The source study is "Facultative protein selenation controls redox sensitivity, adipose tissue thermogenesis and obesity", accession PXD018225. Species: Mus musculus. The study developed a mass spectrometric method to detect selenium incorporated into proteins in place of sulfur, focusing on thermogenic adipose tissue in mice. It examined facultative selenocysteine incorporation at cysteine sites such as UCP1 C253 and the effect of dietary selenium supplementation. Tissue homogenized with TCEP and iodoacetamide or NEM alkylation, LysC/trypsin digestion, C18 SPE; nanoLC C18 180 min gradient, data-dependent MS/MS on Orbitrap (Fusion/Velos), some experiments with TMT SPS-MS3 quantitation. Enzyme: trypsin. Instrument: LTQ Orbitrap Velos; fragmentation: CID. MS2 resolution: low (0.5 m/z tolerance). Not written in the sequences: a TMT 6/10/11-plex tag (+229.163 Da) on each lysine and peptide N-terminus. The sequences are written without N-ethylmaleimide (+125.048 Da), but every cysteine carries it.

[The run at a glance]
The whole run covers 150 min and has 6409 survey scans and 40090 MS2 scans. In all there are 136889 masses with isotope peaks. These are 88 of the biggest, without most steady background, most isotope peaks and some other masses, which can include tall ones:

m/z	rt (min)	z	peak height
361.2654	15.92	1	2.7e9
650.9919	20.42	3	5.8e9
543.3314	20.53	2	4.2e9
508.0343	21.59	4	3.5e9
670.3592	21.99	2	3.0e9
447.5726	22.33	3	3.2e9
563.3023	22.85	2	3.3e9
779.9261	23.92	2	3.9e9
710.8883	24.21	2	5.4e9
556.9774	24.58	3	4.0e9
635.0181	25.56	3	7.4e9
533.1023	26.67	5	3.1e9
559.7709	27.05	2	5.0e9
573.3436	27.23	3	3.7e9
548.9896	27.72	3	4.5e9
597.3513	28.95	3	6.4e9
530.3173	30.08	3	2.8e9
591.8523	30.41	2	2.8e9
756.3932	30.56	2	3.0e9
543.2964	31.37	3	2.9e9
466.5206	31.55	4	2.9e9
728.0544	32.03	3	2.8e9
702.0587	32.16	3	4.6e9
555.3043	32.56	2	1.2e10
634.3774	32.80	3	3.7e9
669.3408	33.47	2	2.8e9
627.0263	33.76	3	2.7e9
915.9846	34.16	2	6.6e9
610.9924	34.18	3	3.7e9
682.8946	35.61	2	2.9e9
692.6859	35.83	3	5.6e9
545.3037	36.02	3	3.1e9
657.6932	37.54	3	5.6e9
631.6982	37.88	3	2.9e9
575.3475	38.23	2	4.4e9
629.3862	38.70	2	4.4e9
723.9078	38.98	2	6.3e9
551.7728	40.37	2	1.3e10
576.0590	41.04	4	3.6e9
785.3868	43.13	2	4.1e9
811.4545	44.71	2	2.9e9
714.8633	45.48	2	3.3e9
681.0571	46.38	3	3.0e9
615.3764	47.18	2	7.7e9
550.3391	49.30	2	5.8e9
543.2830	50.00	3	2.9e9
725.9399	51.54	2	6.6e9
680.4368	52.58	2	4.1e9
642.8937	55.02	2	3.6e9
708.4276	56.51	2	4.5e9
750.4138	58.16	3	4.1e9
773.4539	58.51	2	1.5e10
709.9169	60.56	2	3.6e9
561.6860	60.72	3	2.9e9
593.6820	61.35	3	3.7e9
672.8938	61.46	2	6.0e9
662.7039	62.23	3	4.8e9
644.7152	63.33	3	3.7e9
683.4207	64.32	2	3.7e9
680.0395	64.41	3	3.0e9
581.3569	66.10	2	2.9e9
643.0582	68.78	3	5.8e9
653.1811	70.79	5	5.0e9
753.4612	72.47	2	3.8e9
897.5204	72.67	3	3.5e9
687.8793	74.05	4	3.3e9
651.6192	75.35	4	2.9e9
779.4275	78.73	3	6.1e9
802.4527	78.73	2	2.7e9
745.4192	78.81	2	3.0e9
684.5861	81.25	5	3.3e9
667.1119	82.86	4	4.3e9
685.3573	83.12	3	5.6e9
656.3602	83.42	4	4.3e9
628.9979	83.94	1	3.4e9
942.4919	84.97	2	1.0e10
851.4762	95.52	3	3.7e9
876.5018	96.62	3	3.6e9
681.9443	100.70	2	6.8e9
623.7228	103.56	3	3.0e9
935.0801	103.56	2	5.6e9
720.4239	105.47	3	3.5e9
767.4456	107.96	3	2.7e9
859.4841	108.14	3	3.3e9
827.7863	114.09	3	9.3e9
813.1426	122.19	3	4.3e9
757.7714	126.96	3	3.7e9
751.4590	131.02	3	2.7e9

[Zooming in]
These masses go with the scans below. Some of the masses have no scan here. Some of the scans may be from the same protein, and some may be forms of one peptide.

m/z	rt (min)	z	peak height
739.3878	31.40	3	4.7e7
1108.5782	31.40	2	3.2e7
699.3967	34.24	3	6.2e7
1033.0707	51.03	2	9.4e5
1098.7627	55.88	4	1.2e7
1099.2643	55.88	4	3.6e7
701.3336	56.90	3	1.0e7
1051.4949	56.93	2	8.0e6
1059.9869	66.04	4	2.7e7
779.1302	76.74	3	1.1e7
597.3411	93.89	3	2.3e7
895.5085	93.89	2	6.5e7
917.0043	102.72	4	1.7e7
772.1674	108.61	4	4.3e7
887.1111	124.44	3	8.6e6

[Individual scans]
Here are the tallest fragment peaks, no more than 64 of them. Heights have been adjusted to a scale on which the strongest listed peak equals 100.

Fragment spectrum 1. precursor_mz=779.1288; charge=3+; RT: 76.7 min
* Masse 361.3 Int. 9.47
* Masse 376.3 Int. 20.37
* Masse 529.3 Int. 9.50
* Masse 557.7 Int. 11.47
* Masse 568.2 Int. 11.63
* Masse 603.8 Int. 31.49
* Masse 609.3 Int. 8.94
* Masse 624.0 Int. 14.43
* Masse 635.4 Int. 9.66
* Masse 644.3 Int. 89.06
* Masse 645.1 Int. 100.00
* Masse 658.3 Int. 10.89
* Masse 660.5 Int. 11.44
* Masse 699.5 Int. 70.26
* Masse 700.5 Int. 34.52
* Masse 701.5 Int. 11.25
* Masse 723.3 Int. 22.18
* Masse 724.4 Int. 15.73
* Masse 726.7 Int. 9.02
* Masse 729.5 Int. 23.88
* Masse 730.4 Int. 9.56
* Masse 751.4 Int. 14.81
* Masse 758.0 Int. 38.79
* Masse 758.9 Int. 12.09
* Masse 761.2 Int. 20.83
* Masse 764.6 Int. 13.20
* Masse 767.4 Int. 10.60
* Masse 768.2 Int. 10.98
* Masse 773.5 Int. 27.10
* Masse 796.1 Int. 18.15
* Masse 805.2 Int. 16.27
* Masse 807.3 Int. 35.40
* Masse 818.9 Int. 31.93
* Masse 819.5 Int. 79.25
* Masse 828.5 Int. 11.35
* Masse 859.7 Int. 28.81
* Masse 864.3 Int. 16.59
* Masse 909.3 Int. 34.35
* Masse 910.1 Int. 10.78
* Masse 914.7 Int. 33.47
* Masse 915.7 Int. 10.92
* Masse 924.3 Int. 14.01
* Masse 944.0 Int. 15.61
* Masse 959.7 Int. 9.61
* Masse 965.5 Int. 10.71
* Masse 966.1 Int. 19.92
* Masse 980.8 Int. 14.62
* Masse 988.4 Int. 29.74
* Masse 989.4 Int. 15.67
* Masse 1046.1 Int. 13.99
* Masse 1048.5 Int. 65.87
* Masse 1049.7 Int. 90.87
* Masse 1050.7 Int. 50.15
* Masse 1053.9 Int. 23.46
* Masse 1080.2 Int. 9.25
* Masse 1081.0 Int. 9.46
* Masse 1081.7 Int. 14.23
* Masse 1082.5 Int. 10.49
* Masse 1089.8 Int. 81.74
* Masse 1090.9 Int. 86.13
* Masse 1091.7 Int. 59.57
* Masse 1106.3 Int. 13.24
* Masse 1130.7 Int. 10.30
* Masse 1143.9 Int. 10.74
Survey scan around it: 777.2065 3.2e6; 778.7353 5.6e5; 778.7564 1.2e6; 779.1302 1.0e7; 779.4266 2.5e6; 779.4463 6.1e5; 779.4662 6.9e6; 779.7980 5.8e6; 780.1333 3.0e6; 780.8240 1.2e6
Top hit: MFTNPLDSSGKPLLK [99%]
Peak assignments:
361.3 → b1+
376.3 → y1+
568.2 → b8++
609.3 → b3+
644.3 → y8++
699.5 → y4+
700.5 → y4+ isotope
723.3 → b4+
807.3 → y11++
818.9 → b11++
864.3 → y12++
914.7 → y13++
924.3 → b13++
980.8 → b14++
988.4 → y14++
1048.5 → b7+

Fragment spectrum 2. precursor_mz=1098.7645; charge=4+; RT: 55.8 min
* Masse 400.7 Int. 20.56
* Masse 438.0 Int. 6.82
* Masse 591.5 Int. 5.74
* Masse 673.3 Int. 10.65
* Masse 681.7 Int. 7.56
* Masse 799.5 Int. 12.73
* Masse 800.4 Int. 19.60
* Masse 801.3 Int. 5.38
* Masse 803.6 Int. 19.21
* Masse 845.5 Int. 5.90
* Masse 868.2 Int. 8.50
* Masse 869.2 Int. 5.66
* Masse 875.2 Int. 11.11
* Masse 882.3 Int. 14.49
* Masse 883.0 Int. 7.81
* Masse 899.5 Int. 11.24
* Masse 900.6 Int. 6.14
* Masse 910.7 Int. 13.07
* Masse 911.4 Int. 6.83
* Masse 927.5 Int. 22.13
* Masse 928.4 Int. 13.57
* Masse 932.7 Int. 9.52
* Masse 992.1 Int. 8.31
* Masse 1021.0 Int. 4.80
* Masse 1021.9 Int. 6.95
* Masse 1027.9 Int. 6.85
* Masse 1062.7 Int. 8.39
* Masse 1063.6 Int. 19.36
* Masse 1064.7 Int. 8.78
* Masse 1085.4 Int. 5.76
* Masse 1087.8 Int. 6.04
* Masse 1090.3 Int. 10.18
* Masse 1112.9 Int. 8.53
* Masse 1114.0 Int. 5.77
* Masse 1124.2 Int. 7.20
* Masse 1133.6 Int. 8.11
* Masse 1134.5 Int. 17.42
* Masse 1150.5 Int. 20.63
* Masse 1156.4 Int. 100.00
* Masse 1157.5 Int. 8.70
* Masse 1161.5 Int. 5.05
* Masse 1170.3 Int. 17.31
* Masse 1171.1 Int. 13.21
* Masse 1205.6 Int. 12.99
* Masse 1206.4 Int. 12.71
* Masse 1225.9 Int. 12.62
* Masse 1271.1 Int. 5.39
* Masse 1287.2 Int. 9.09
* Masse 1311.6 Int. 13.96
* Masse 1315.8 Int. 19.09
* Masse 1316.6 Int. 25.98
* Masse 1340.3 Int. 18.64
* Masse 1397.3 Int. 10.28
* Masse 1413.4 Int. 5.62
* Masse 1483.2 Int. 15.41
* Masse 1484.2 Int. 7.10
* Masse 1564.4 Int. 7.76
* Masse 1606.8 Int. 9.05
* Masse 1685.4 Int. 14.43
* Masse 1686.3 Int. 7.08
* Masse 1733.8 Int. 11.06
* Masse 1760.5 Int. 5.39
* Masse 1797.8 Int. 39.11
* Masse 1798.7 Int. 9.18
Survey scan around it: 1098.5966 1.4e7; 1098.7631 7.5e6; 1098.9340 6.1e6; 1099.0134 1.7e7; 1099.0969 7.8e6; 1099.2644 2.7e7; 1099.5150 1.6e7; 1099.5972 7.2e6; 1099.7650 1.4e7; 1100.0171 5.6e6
Top hit: RAGLGDGAPPGSYGNYGYANTGYNACEEENDRLTESLR [90%]
Peak assignments:
400.7 → b6++
438.0 → y7++
799.5 → b6+
800.4 → b15++
882.3 → b16++
899.5 → a8+
910.7 → b17++
927.5 → b8+
928.4 → b8+ isotope
992.1 → b18++
1027.9 → b19++
1062.7 → y17++
1112.9 → y18++
1170.3 → y19++
1205.6 → y20++
1225.9 → b32+++
1287.2 → y21++
1315.8 → y22++
1340.3 → b35+++
1397.3 → y23++
1564.4 → y26++
1797.8 → y32++

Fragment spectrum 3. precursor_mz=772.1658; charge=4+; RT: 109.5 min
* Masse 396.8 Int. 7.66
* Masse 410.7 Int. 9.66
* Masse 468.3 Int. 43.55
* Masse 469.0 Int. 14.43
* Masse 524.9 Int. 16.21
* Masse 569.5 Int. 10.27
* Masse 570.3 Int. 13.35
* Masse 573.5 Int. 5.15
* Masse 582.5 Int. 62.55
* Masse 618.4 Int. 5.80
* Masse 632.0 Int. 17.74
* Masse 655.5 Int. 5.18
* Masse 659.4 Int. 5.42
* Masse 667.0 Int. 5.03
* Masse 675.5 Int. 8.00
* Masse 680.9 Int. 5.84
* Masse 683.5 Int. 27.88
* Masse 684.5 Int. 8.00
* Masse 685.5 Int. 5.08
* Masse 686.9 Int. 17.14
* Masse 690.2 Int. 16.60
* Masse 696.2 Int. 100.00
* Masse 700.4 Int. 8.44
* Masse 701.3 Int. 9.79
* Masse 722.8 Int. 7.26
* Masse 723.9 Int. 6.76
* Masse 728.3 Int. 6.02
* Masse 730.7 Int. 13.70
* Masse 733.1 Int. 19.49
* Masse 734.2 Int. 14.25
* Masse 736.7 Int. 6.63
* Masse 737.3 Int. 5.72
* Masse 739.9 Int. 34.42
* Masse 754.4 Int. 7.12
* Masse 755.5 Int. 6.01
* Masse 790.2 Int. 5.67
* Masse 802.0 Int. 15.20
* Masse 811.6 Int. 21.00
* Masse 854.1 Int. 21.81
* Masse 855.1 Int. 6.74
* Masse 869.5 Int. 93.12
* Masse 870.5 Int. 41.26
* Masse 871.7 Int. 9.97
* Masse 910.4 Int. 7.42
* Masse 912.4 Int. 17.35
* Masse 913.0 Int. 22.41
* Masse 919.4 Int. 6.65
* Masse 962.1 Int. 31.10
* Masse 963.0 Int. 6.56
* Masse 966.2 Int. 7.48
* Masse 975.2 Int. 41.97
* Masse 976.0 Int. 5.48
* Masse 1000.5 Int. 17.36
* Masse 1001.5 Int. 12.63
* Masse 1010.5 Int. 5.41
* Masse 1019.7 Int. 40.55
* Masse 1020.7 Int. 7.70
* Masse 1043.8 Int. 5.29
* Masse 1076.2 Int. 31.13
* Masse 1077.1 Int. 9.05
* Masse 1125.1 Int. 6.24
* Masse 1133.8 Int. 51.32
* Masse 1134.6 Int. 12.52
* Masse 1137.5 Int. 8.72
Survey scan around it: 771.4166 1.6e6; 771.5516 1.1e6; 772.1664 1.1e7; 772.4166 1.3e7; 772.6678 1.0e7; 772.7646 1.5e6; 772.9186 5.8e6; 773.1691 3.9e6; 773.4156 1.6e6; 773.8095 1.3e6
Top hit: LLNLHDLDVSDNQLEHMPSVIQGLR [99%]
Peak assignments:
410.7 → b5++
468.3 → b6++
524.9 → b7++
570.3 → b3+
582.5 → b8++
632.0 → b9++
655.5 → a4+
675.5 → b10++
683.5 → b4+
684.5 → b4+ isotope
690.2 → y12++ or b16-H2O+++
696.2 → b16+++
733.1 → b11++
739.9 → b17+++
802.0 → y21+++
811.6 → y14++
854.1 → b13++
869.5 → y8+
870.5 → y8+ isotope
912.4 → y16++
962.1 → y17++
975.2 → b15++
1000.5 → y9+
1001.5 → y9+ isotope
1019.7 → y18++
1043.8 → b16++
1076.2 → y19++
1133.8 → y20++
1137.5 → y10+

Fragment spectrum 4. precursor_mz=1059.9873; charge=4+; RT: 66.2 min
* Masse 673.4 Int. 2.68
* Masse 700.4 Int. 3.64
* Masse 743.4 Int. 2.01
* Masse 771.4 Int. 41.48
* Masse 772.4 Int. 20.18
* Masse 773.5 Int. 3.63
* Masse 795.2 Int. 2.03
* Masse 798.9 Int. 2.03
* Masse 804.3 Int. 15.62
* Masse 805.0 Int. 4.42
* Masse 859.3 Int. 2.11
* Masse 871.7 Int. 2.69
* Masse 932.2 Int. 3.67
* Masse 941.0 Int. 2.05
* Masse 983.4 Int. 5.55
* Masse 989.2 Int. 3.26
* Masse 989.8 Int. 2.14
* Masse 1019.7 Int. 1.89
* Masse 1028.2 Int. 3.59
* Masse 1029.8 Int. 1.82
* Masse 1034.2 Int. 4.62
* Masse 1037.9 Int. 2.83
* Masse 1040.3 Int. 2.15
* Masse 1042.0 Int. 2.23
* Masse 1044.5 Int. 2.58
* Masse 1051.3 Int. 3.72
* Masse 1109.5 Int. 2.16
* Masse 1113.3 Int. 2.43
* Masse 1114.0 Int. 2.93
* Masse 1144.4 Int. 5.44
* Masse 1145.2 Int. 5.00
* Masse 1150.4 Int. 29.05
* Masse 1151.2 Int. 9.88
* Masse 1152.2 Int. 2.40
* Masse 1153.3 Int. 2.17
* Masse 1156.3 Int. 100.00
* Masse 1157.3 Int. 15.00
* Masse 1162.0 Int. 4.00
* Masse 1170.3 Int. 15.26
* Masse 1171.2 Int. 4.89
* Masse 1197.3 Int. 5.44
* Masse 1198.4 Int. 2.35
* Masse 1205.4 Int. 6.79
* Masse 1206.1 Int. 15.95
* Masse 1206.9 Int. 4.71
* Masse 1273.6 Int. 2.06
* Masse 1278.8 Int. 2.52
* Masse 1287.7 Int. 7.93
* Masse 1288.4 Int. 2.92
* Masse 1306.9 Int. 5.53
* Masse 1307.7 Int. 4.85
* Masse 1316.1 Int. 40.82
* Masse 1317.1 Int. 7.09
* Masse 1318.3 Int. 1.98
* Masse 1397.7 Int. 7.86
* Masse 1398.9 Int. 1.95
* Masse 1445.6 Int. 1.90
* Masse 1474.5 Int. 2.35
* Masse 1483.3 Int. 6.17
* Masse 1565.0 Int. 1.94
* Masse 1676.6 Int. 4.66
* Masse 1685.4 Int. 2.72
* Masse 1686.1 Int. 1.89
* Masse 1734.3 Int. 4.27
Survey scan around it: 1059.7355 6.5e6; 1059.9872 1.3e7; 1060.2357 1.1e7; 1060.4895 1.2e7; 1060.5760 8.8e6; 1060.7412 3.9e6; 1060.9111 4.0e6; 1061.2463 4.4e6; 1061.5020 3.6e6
Top hit: AGLGDGAPPGSYGNYGYANTGYNACEEEN(deam)DRLTESLR [35%]; or AGLGDGAPPGSYGNYGYANTGYN(deam)ACEEENDRLTESLR [20%]; or AGLGDGAPPGSYGNYGYAN(deam)TGYNACEEENDRLTESLR [20%]
The fragments leave the site open.
Peak assignments (best match):
771.4 → b7+
772.4 → b7+ isotope
804.3 → b15++ or y20+++
1109.5 → b11+
1150.4 → y30-H2O+++
1156.3 → y30+++
1170.3 → y19++
1206.1 → y20++
1287.7 → y21++
1316.1 → y22++
1397.7 → y23++
1483.3 → y25++
1685.4 → y29++

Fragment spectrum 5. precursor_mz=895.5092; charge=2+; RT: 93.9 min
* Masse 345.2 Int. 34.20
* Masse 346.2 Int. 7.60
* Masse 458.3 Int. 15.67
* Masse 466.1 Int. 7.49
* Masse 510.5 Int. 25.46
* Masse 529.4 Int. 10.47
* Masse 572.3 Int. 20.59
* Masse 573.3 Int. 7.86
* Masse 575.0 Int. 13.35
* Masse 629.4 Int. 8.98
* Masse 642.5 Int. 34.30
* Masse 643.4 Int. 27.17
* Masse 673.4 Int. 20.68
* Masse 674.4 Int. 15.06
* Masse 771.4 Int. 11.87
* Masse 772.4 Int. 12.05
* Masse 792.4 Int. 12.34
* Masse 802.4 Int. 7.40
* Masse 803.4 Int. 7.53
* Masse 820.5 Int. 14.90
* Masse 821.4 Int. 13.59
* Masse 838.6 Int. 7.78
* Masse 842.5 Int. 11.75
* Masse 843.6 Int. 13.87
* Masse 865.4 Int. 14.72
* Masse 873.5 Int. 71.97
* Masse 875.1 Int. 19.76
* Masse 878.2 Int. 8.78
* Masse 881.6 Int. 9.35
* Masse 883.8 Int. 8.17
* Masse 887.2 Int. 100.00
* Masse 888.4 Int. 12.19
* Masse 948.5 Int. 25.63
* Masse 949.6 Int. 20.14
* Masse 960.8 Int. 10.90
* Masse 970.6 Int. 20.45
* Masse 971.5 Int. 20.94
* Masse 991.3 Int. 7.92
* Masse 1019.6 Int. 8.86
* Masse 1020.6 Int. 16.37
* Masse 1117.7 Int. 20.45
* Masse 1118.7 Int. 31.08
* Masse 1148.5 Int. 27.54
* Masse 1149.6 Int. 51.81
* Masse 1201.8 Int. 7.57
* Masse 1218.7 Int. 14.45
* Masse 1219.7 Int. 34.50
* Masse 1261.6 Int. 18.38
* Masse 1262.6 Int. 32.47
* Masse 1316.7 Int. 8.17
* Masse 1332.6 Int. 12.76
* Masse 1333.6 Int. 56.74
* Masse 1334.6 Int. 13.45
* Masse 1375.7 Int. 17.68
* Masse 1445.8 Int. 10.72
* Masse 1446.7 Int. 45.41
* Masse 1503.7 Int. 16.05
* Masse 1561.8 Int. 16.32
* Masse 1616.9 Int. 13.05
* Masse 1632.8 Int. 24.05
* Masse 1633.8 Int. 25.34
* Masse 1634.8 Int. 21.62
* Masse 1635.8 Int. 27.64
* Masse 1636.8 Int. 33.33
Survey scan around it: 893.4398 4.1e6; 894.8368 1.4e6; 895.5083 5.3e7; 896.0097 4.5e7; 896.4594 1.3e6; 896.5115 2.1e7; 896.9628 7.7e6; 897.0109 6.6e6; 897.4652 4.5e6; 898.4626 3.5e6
Top hit: DINTFQAEILQLR [99%]
Peak assignments:
345.2 → b1+
458.3 → b2+
529.4 → y4+
572.3 → b3+
573.3 → b3+ isotope
642.5 → y5+
673.4 → b4+
771.4 → y6+
792.4 → a5+
802.4 → b5-H2O+
803.4 → b5-NH3+
820.5 → b5+
842.5 → y7+
948.5 → b6+
970.6 → y8+
1019.6 → b7+
1117.7 → y9+
1148.5 → b8+
1201.8 → y10-NH3+
1218.7 → y10+
1261.6 → b9+
1332.6 → y11+
1445.8 → y12+

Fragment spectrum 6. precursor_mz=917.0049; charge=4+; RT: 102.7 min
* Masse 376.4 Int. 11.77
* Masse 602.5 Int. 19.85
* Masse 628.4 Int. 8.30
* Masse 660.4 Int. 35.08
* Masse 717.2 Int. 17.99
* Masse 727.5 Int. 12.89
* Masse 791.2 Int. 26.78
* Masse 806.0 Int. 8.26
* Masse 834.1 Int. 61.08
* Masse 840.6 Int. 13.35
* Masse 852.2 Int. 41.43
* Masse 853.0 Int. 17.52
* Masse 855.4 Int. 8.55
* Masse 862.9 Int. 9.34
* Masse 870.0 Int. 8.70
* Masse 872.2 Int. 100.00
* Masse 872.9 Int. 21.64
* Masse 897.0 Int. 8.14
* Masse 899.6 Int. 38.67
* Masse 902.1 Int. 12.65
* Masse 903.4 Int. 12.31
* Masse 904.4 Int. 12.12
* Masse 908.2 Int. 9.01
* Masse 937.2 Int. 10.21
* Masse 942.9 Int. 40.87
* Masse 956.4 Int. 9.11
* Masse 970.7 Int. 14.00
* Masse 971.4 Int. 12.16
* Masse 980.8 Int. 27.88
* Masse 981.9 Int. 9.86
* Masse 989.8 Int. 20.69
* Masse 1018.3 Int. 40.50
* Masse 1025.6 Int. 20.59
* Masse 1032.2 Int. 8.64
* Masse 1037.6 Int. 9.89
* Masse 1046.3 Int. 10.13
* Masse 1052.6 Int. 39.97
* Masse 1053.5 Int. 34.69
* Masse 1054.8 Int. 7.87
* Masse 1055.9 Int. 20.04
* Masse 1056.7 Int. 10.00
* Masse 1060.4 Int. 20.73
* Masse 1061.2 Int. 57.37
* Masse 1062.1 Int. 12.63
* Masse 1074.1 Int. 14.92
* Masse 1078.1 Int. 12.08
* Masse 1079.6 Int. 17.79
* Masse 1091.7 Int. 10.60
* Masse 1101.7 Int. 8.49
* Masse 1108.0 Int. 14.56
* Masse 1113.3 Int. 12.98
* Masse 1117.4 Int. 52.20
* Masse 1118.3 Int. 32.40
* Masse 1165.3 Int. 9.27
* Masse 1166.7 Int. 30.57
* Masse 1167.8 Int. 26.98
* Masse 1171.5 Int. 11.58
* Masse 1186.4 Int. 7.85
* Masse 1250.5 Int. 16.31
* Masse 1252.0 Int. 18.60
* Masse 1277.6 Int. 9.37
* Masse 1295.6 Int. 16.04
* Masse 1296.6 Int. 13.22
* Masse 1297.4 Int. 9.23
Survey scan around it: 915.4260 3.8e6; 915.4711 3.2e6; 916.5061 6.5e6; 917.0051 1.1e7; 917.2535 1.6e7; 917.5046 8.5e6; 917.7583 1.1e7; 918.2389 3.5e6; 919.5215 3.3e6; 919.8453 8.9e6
Top hit: TALILGGDKMEDQFAALHENPDIIIATPGR [99%]
Peak assignments:
628.4 → b4+
727.5 → y7+
834.1 → b19+++
840.6 → y8+
852.2 → b12++
855.4 → b7+
872.2 → b20+++
899.6 → y22+++
942.9 → b22+++
970.7 → b8+
989.8 → b14++
1018.3 → b24+++
1052.6 → y10+
1060.4 → b16++
1117.4 → b17++
1166.7 → y11+
1167.8 → y11+ isotope
1250.5 → b19++
1277.6 → y12-H2O+
1295.6 → y12+
1296.6 → y12+ isotope

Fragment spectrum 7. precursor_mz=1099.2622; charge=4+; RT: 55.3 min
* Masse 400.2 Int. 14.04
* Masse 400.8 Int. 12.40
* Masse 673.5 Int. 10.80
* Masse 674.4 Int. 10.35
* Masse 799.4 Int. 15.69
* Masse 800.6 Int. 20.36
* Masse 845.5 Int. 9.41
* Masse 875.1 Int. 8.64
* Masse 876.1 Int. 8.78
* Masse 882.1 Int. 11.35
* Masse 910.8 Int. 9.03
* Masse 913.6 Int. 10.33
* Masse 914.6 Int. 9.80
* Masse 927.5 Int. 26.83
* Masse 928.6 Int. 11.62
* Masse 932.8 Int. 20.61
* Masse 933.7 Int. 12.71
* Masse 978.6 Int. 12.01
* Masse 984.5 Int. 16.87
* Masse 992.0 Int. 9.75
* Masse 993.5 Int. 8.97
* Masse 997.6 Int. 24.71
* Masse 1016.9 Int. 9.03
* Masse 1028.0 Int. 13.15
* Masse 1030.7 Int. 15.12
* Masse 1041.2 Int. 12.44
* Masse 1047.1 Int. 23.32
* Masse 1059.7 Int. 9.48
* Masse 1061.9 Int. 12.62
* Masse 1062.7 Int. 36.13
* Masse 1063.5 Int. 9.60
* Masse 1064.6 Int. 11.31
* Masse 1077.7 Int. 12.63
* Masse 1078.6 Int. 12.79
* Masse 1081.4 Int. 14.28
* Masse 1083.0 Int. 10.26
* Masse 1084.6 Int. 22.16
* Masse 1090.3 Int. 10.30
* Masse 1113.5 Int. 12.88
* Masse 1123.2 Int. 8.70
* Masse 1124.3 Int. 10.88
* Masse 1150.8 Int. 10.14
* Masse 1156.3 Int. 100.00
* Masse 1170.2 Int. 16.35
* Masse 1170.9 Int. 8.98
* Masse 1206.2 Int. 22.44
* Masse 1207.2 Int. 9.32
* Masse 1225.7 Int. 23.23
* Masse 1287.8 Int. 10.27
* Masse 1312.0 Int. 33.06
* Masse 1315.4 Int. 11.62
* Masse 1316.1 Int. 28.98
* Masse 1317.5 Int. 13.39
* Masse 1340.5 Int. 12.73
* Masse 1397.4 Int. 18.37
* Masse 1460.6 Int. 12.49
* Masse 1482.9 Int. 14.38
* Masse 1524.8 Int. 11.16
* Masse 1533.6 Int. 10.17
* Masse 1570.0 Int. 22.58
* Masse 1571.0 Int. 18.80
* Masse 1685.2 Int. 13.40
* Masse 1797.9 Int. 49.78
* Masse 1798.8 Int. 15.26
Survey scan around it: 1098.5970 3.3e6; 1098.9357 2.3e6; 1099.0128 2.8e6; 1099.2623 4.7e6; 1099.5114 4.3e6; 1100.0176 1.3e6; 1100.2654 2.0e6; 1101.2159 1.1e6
Top hit: RAGLGDGAPPGSYGNYGYANTGYNACEEEN(deam)DRLTESLR isolated at M+1 [30%]; or RAGLGDGAPPGSYGNYGYANTGYN(deam)ACEEENDRLTESLR isolated at M+1 [25%]; or RAGLGDGAPPGSYGNYGYANTGYNACEEENDRLTESLR isolated at M+2 [20%]; or RAGLGDGAPPGSYGNYGYAN(deam)TGYNACEEENDRLTESLR isolated at M+1 [10%]
A deamidated peptide is hard to tell from a heavier isotope of the unmodified one.
Peak assignments (best match):
400.2 → b6++
799.4 → b6+
800.6 → b15++
882.1 → b16++
910.8 → b17++
927.5 → b8+
928.6 → b8+ isotope
992.0 → b18++
1028.0 → b19++
1062.7 → y17++
1084.6 → b20++
1113.5 → y18++
1156.3 → y30+++
1170.9 → y19++
1206.2 → y20++
1287.8 → y21++
1316.1 → y22++
1340.5 → b35+++
1685.2 → y29++
1797.9 → y32++

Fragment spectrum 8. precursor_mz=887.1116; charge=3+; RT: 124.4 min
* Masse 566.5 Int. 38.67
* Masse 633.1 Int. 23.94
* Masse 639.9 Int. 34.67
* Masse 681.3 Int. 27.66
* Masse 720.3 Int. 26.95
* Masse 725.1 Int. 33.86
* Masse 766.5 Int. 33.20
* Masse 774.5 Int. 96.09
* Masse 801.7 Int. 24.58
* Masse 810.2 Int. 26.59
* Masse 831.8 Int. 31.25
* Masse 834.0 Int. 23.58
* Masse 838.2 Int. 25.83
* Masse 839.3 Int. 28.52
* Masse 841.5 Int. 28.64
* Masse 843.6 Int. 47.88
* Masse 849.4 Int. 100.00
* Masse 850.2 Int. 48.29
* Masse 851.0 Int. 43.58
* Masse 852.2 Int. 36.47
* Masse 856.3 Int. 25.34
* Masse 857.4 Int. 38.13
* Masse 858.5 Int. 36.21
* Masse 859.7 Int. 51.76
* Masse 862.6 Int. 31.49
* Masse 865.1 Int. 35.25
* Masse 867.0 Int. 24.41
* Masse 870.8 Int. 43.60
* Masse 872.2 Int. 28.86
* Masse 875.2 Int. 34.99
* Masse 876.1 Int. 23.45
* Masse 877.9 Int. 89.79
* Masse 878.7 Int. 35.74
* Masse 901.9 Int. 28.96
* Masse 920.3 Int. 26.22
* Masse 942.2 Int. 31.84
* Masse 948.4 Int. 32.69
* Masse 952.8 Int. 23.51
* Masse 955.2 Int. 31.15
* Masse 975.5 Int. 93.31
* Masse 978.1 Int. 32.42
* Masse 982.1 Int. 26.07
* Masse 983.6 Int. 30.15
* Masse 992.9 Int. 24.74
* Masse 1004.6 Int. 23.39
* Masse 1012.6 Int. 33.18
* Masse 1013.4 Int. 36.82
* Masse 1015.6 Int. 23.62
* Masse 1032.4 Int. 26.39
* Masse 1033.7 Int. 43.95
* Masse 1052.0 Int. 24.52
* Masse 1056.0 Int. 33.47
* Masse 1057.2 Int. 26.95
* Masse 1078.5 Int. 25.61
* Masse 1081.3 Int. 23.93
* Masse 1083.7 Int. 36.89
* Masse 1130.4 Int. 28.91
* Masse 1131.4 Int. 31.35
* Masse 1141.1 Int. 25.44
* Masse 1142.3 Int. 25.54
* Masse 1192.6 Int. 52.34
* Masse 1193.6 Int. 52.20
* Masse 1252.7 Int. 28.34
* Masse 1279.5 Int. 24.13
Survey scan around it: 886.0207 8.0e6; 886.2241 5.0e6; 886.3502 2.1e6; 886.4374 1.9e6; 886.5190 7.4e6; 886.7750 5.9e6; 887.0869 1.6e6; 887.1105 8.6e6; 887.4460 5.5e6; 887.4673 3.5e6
Top hit: ESSGWQQVFTSPYLDWTIER isolated at M+1 [60%]
Peak assignments:
681.3 → b10-H2O++
877.9 → y14++
942.2 → y15++
978.1 → b15++
1032.4 → b7+
1078.5 → y8-NH3+
1131.4 → b8+
1192.6 → y9+
1279.5 → y10+

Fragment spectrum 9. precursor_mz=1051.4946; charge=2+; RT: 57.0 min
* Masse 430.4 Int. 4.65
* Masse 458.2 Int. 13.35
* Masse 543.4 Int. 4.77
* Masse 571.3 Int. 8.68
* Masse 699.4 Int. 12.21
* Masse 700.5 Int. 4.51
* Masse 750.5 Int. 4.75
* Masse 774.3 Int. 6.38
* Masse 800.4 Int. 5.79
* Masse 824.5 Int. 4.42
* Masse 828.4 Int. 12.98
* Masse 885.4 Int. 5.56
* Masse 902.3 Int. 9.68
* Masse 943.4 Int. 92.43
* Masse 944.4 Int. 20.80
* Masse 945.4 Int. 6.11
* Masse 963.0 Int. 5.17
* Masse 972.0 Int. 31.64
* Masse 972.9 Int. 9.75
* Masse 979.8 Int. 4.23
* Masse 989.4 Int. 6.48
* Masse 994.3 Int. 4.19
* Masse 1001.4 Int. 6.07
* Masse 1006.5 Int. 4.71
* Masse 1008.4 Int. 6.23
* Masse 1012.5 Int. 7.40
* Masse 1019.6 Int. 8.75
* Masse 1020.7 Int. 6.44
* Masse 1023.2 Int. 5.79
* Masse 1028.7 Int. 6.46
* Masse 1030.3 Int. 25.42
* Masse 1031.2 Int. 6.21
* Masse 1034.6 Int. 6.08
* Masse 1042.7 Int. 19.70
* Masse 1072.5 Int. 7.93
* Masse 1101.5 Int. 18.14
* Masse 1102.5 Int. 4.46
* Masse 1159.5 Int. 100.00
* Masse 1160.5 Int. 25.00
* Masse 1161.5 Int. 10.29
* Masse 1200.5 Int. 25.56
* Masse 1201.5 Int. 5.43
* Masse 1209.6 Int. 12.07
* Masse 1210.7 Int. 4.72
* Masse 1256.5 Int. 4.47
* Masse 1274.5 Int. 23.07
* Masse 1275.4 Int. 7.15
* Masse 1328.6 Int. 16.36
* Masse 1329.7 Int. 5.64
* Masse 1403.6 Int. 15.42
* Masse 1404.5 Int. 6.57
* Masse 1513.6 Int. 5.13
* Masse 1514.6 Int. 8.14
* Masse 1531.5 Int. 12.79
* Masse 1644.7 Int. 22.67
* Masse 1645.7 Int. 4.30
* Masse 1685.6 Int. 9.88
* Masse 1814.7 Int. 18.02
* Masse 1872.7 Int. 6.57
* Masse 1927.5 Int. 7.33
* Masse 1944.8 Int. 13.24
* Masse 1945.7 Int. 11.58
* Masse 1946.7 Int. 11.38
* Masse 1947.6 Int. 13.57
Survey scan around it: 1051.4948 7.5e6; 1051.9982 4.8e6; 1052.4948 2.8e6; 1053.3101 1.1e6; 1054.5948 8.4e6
Top hit: CLQEDSAVQCEELR [99%]
Peak assignments:
458.2 → b1+
543.4 → a2+
571.3 → b2+
699.4 → b3+
700.5 → b3+ isotope
774.3 → y5+
800.4 → a4+
828.4 → b4+
885.4 → y6-NH3+
902.3 → y6+
943.4 → b5+
944.4 → b5+ isotope
1001.4 → y7+
1012.5 → b6-H2O+
1030.3 → b6+
1031.2 → b6+ isotope
1042.7 → precursor-H2O++
1072.5 → y8+
1101.5 → b7+
1102.5 → b7+ isotope
1159.5 → y9+
1160.5 → y9+ isotope
1200.5 → b8+
1201.5 → b8+ isotope
1256.5 → y10-H2O+
1274.5 → y10+
1275.4 → y10+ isotope
1328.6 → b9+
1329.7 → b9+ isotope
1403.6 → y11+
1404.5 → y11+ isotope
1513.6 → y12-H2O+
1514.6 → y12-NH3+
1531.5 → y12+
1644.7 → y13+
1645.7 → y13+ isotope
1685.6 → b11+
1814.7 → b12+

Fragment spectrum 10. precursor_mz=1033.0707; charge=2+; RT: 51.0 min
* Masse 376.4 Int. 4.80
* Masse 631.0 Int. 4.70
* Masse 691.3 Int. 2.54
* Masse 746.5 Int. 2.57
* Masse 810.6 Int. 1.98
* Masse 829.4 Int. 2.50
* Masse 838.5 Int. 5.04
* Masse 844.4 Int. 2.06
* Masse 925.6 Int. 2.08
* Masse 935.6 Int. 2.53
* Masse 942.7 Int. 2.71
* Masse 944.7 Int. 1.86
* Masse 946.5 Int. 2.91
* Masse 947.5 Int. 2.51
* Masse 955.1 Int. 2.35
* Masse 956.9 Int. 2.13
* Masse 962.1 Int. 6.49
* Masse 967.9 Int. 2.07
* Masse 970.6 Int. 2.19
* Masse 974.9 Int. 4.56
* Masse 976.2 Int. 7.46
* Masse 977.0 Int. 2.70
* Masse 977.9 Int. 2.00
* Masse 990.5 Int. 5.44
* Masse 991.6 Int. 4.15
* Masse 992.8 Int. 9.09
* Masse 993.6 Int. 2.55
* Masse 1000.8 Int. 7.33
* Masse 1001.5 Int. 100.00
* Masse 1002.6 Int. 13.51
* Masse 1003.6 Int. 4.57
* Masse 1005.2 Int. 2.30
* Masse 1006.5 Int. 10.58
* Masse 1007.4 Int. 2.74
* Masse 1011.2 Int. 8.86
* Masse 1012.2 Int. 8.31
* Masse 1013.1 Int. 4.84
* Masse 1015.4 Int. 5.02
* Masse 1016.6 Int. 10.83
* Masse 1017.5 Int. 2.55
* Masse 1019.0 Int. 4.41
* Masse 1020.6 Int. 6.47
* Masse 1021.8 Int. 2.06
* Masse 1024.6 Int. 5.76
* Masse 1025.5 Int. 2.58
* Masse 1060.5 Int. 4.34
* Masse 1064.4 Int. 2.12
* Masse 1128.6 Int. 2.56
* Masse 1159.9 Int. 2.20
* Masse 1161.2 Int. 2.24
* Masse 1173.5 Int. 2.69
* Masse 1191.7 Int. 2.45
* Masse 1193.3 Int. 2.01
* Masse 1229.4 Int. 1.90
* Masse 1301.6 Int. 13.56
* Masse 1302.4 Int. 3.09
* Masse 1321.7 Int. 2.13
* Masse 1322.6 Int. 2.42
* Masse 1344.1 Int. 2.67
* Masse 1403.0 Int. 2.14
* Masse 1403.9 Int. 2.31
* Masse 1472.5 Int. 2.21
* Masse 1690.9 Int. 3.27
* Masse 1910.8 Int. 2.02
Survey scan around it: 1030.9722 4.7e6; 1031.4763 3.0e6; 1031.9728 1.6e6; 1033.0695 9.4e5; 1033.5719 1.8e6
Top hit: ETEATNAILM(ox)EQIK [90%]
Peak assignments:
376.4 → y1+
746.5 → y4+
946.5 → b7+
1006.5 → y6+
1007.4 → y6+ isotope
1301.6 → b10-H2O+
1302.4 → b10-H2O+ isotope

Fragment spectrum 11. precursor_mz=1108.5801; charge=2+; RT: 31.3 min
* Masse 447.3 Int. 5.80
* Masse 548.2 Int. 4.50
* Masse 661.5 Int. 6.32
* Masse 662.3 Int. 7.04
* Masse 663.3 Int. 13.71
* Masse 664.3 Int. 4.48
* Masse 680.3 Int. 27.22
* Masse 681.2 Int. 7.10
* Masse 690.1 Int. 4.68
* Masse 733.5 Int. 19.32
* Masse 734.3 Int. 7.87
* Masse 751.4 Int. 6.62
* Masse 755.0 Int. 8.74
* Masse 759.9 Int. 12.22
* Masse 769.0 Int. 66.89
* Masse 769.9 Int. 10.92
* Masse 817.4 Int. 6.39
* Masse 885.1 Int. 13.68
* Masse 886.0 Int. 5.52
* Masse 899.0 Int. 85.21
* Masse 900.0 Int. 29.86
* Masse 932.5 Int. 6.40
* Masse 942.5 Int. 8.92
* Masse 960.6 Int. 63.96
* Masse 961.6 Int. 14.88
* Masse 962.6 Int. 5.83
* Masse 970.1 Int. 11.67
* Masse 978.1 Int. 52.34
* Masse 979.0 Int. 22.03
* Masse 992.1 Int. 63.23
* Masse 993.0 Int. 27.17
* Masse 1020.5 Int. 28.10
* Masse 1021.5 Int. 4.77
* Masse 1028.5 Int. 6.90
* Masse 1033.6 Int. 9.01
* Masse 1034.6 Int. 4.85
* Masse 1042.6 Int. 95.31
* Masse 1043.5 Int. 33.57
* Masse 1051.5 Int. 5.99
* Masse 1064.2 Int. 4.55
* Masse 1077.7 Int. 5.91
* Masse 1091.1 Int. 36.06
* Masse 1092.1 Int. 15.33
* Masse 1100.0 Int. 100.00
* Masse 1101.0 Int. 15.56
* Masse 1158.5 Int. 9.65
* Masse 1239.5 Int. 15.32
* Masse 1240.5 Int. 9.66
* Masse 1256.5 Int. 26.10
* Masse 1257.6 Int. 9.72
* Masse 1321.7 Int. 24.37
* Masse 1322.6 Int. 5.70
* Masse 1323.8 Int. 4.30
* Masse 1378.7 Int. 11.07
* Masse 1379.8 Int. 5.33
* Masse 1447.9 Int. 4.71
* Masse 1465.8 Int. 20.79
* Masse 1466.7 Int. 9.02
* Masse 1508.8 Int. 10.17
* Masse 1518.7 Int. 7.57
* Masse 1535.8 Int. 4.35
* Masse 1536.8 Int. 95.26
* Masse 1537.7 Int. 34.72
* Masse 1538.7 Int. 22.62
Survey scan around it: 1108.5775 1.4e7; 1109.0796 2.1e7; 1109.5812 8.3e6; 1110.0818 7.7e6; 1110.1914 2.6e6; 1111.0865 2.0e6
Top hit: SQASKPTYGSAPYWTN [99%]
Peak assignments:
661.5 → b8++
662.3 → y5-H2O+
663.3 → y5-NH3+
664.3 → y5-NH3+ isotope
680.3 → y5+
681.2 → y5+ isotope
733.5 → b10++
734.3 → y6-NH3+
751.4 → y6+
769.0 → b11++
817.4 → b12++
899.0 → b13++
932.5 → a5+
942.5 → b5-H2O+
960.6 → b5+
961.6 → b5+ isotope
992.1 → b14++
1042.6 → b15++
1158.5 → b7+
1239.5 → y11-NH3+
1240.5 → y11-NH3+ isotope
1256.5 → y11+
1257.6 → y11+ isotope
1321.7 → b8+
1322.6 → b8+ isotope
1378.7 → b9+
1379.8 → b9+ isotope
1447.9 → b10-H2O+
1465.8 → b10+
1466.7 → b10+ isotope
1508.8 → a11+
1518.7 → b11-H2O+
1536.8 → b11+
1537.7 → b11+ isotope

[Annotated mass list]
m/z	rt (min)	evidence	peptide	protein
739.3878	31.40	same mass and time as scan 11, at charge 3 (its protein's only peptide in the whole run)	SQASKPTYGSAPYWTN	Ubap2 (rests on one peptide)
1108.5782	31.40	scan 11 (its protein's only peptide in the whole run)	SQASKPTYGSAPYWTN	Ubap2 (rests on one peptide)
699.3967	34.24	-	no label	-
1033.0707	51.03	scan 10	ETEATNAILM(ox)EQIK	Gcc2
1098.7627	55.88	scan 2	RAGLGDGAPPGSYGNYGYANTGYNACEEENDRLTESLR	Bet1
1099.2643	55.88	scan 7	RAGLGDGAPPGSYGNYGYANTGYNACEEEN(deam)DRLTESLR isolated at M+1 (uncertain)	Bet1
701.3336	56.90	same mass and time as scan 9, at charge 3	CLQEDSAVQCEELR	Gcc2
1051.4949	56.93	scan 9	CLQEDSAVQCEELR	Gcc2
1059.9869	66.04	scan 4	AGLGDGAPPGSYGNYGYANTGYNACEEEN(deam)DRLTESLR (only a guess)	Bet1, if the peptide is right
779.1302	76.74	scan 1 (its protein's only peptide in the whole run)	MFTNPLDSSGKPLLK	Cmtr1 (rests on one peptide)
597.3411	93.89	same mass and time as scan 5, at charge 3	DINTFQAEILQLR	Gcc2
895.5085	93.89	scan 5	DINTFQAEILQLR	Gcc2
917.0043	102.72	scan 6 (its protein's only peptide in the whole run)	TALILGGDKMEDQFAALHENPDIIIATPGR	Ddx54 (rests on one peptide)
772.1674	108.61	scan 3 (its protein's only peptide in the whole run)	LLNLHDLDVSDNQLEHMPSVIQGLR	Vasn (rests on one peptide)
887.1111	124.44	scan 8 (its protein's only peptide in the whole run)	ESSGWQQVFTSPYLDWTIER isolated at M+1 (uncertain)	Kctd3, if the peptide is right (rests on one peptide)

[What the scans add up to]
- Scans 5, 9 and 10: 3 peptides of GRIP and coiled-coil domain-containing protein 2 (Gcc2, Q8CHG3). These scans cover residues 232-244, 808-821 and 1577-1590 of its 1680 residues.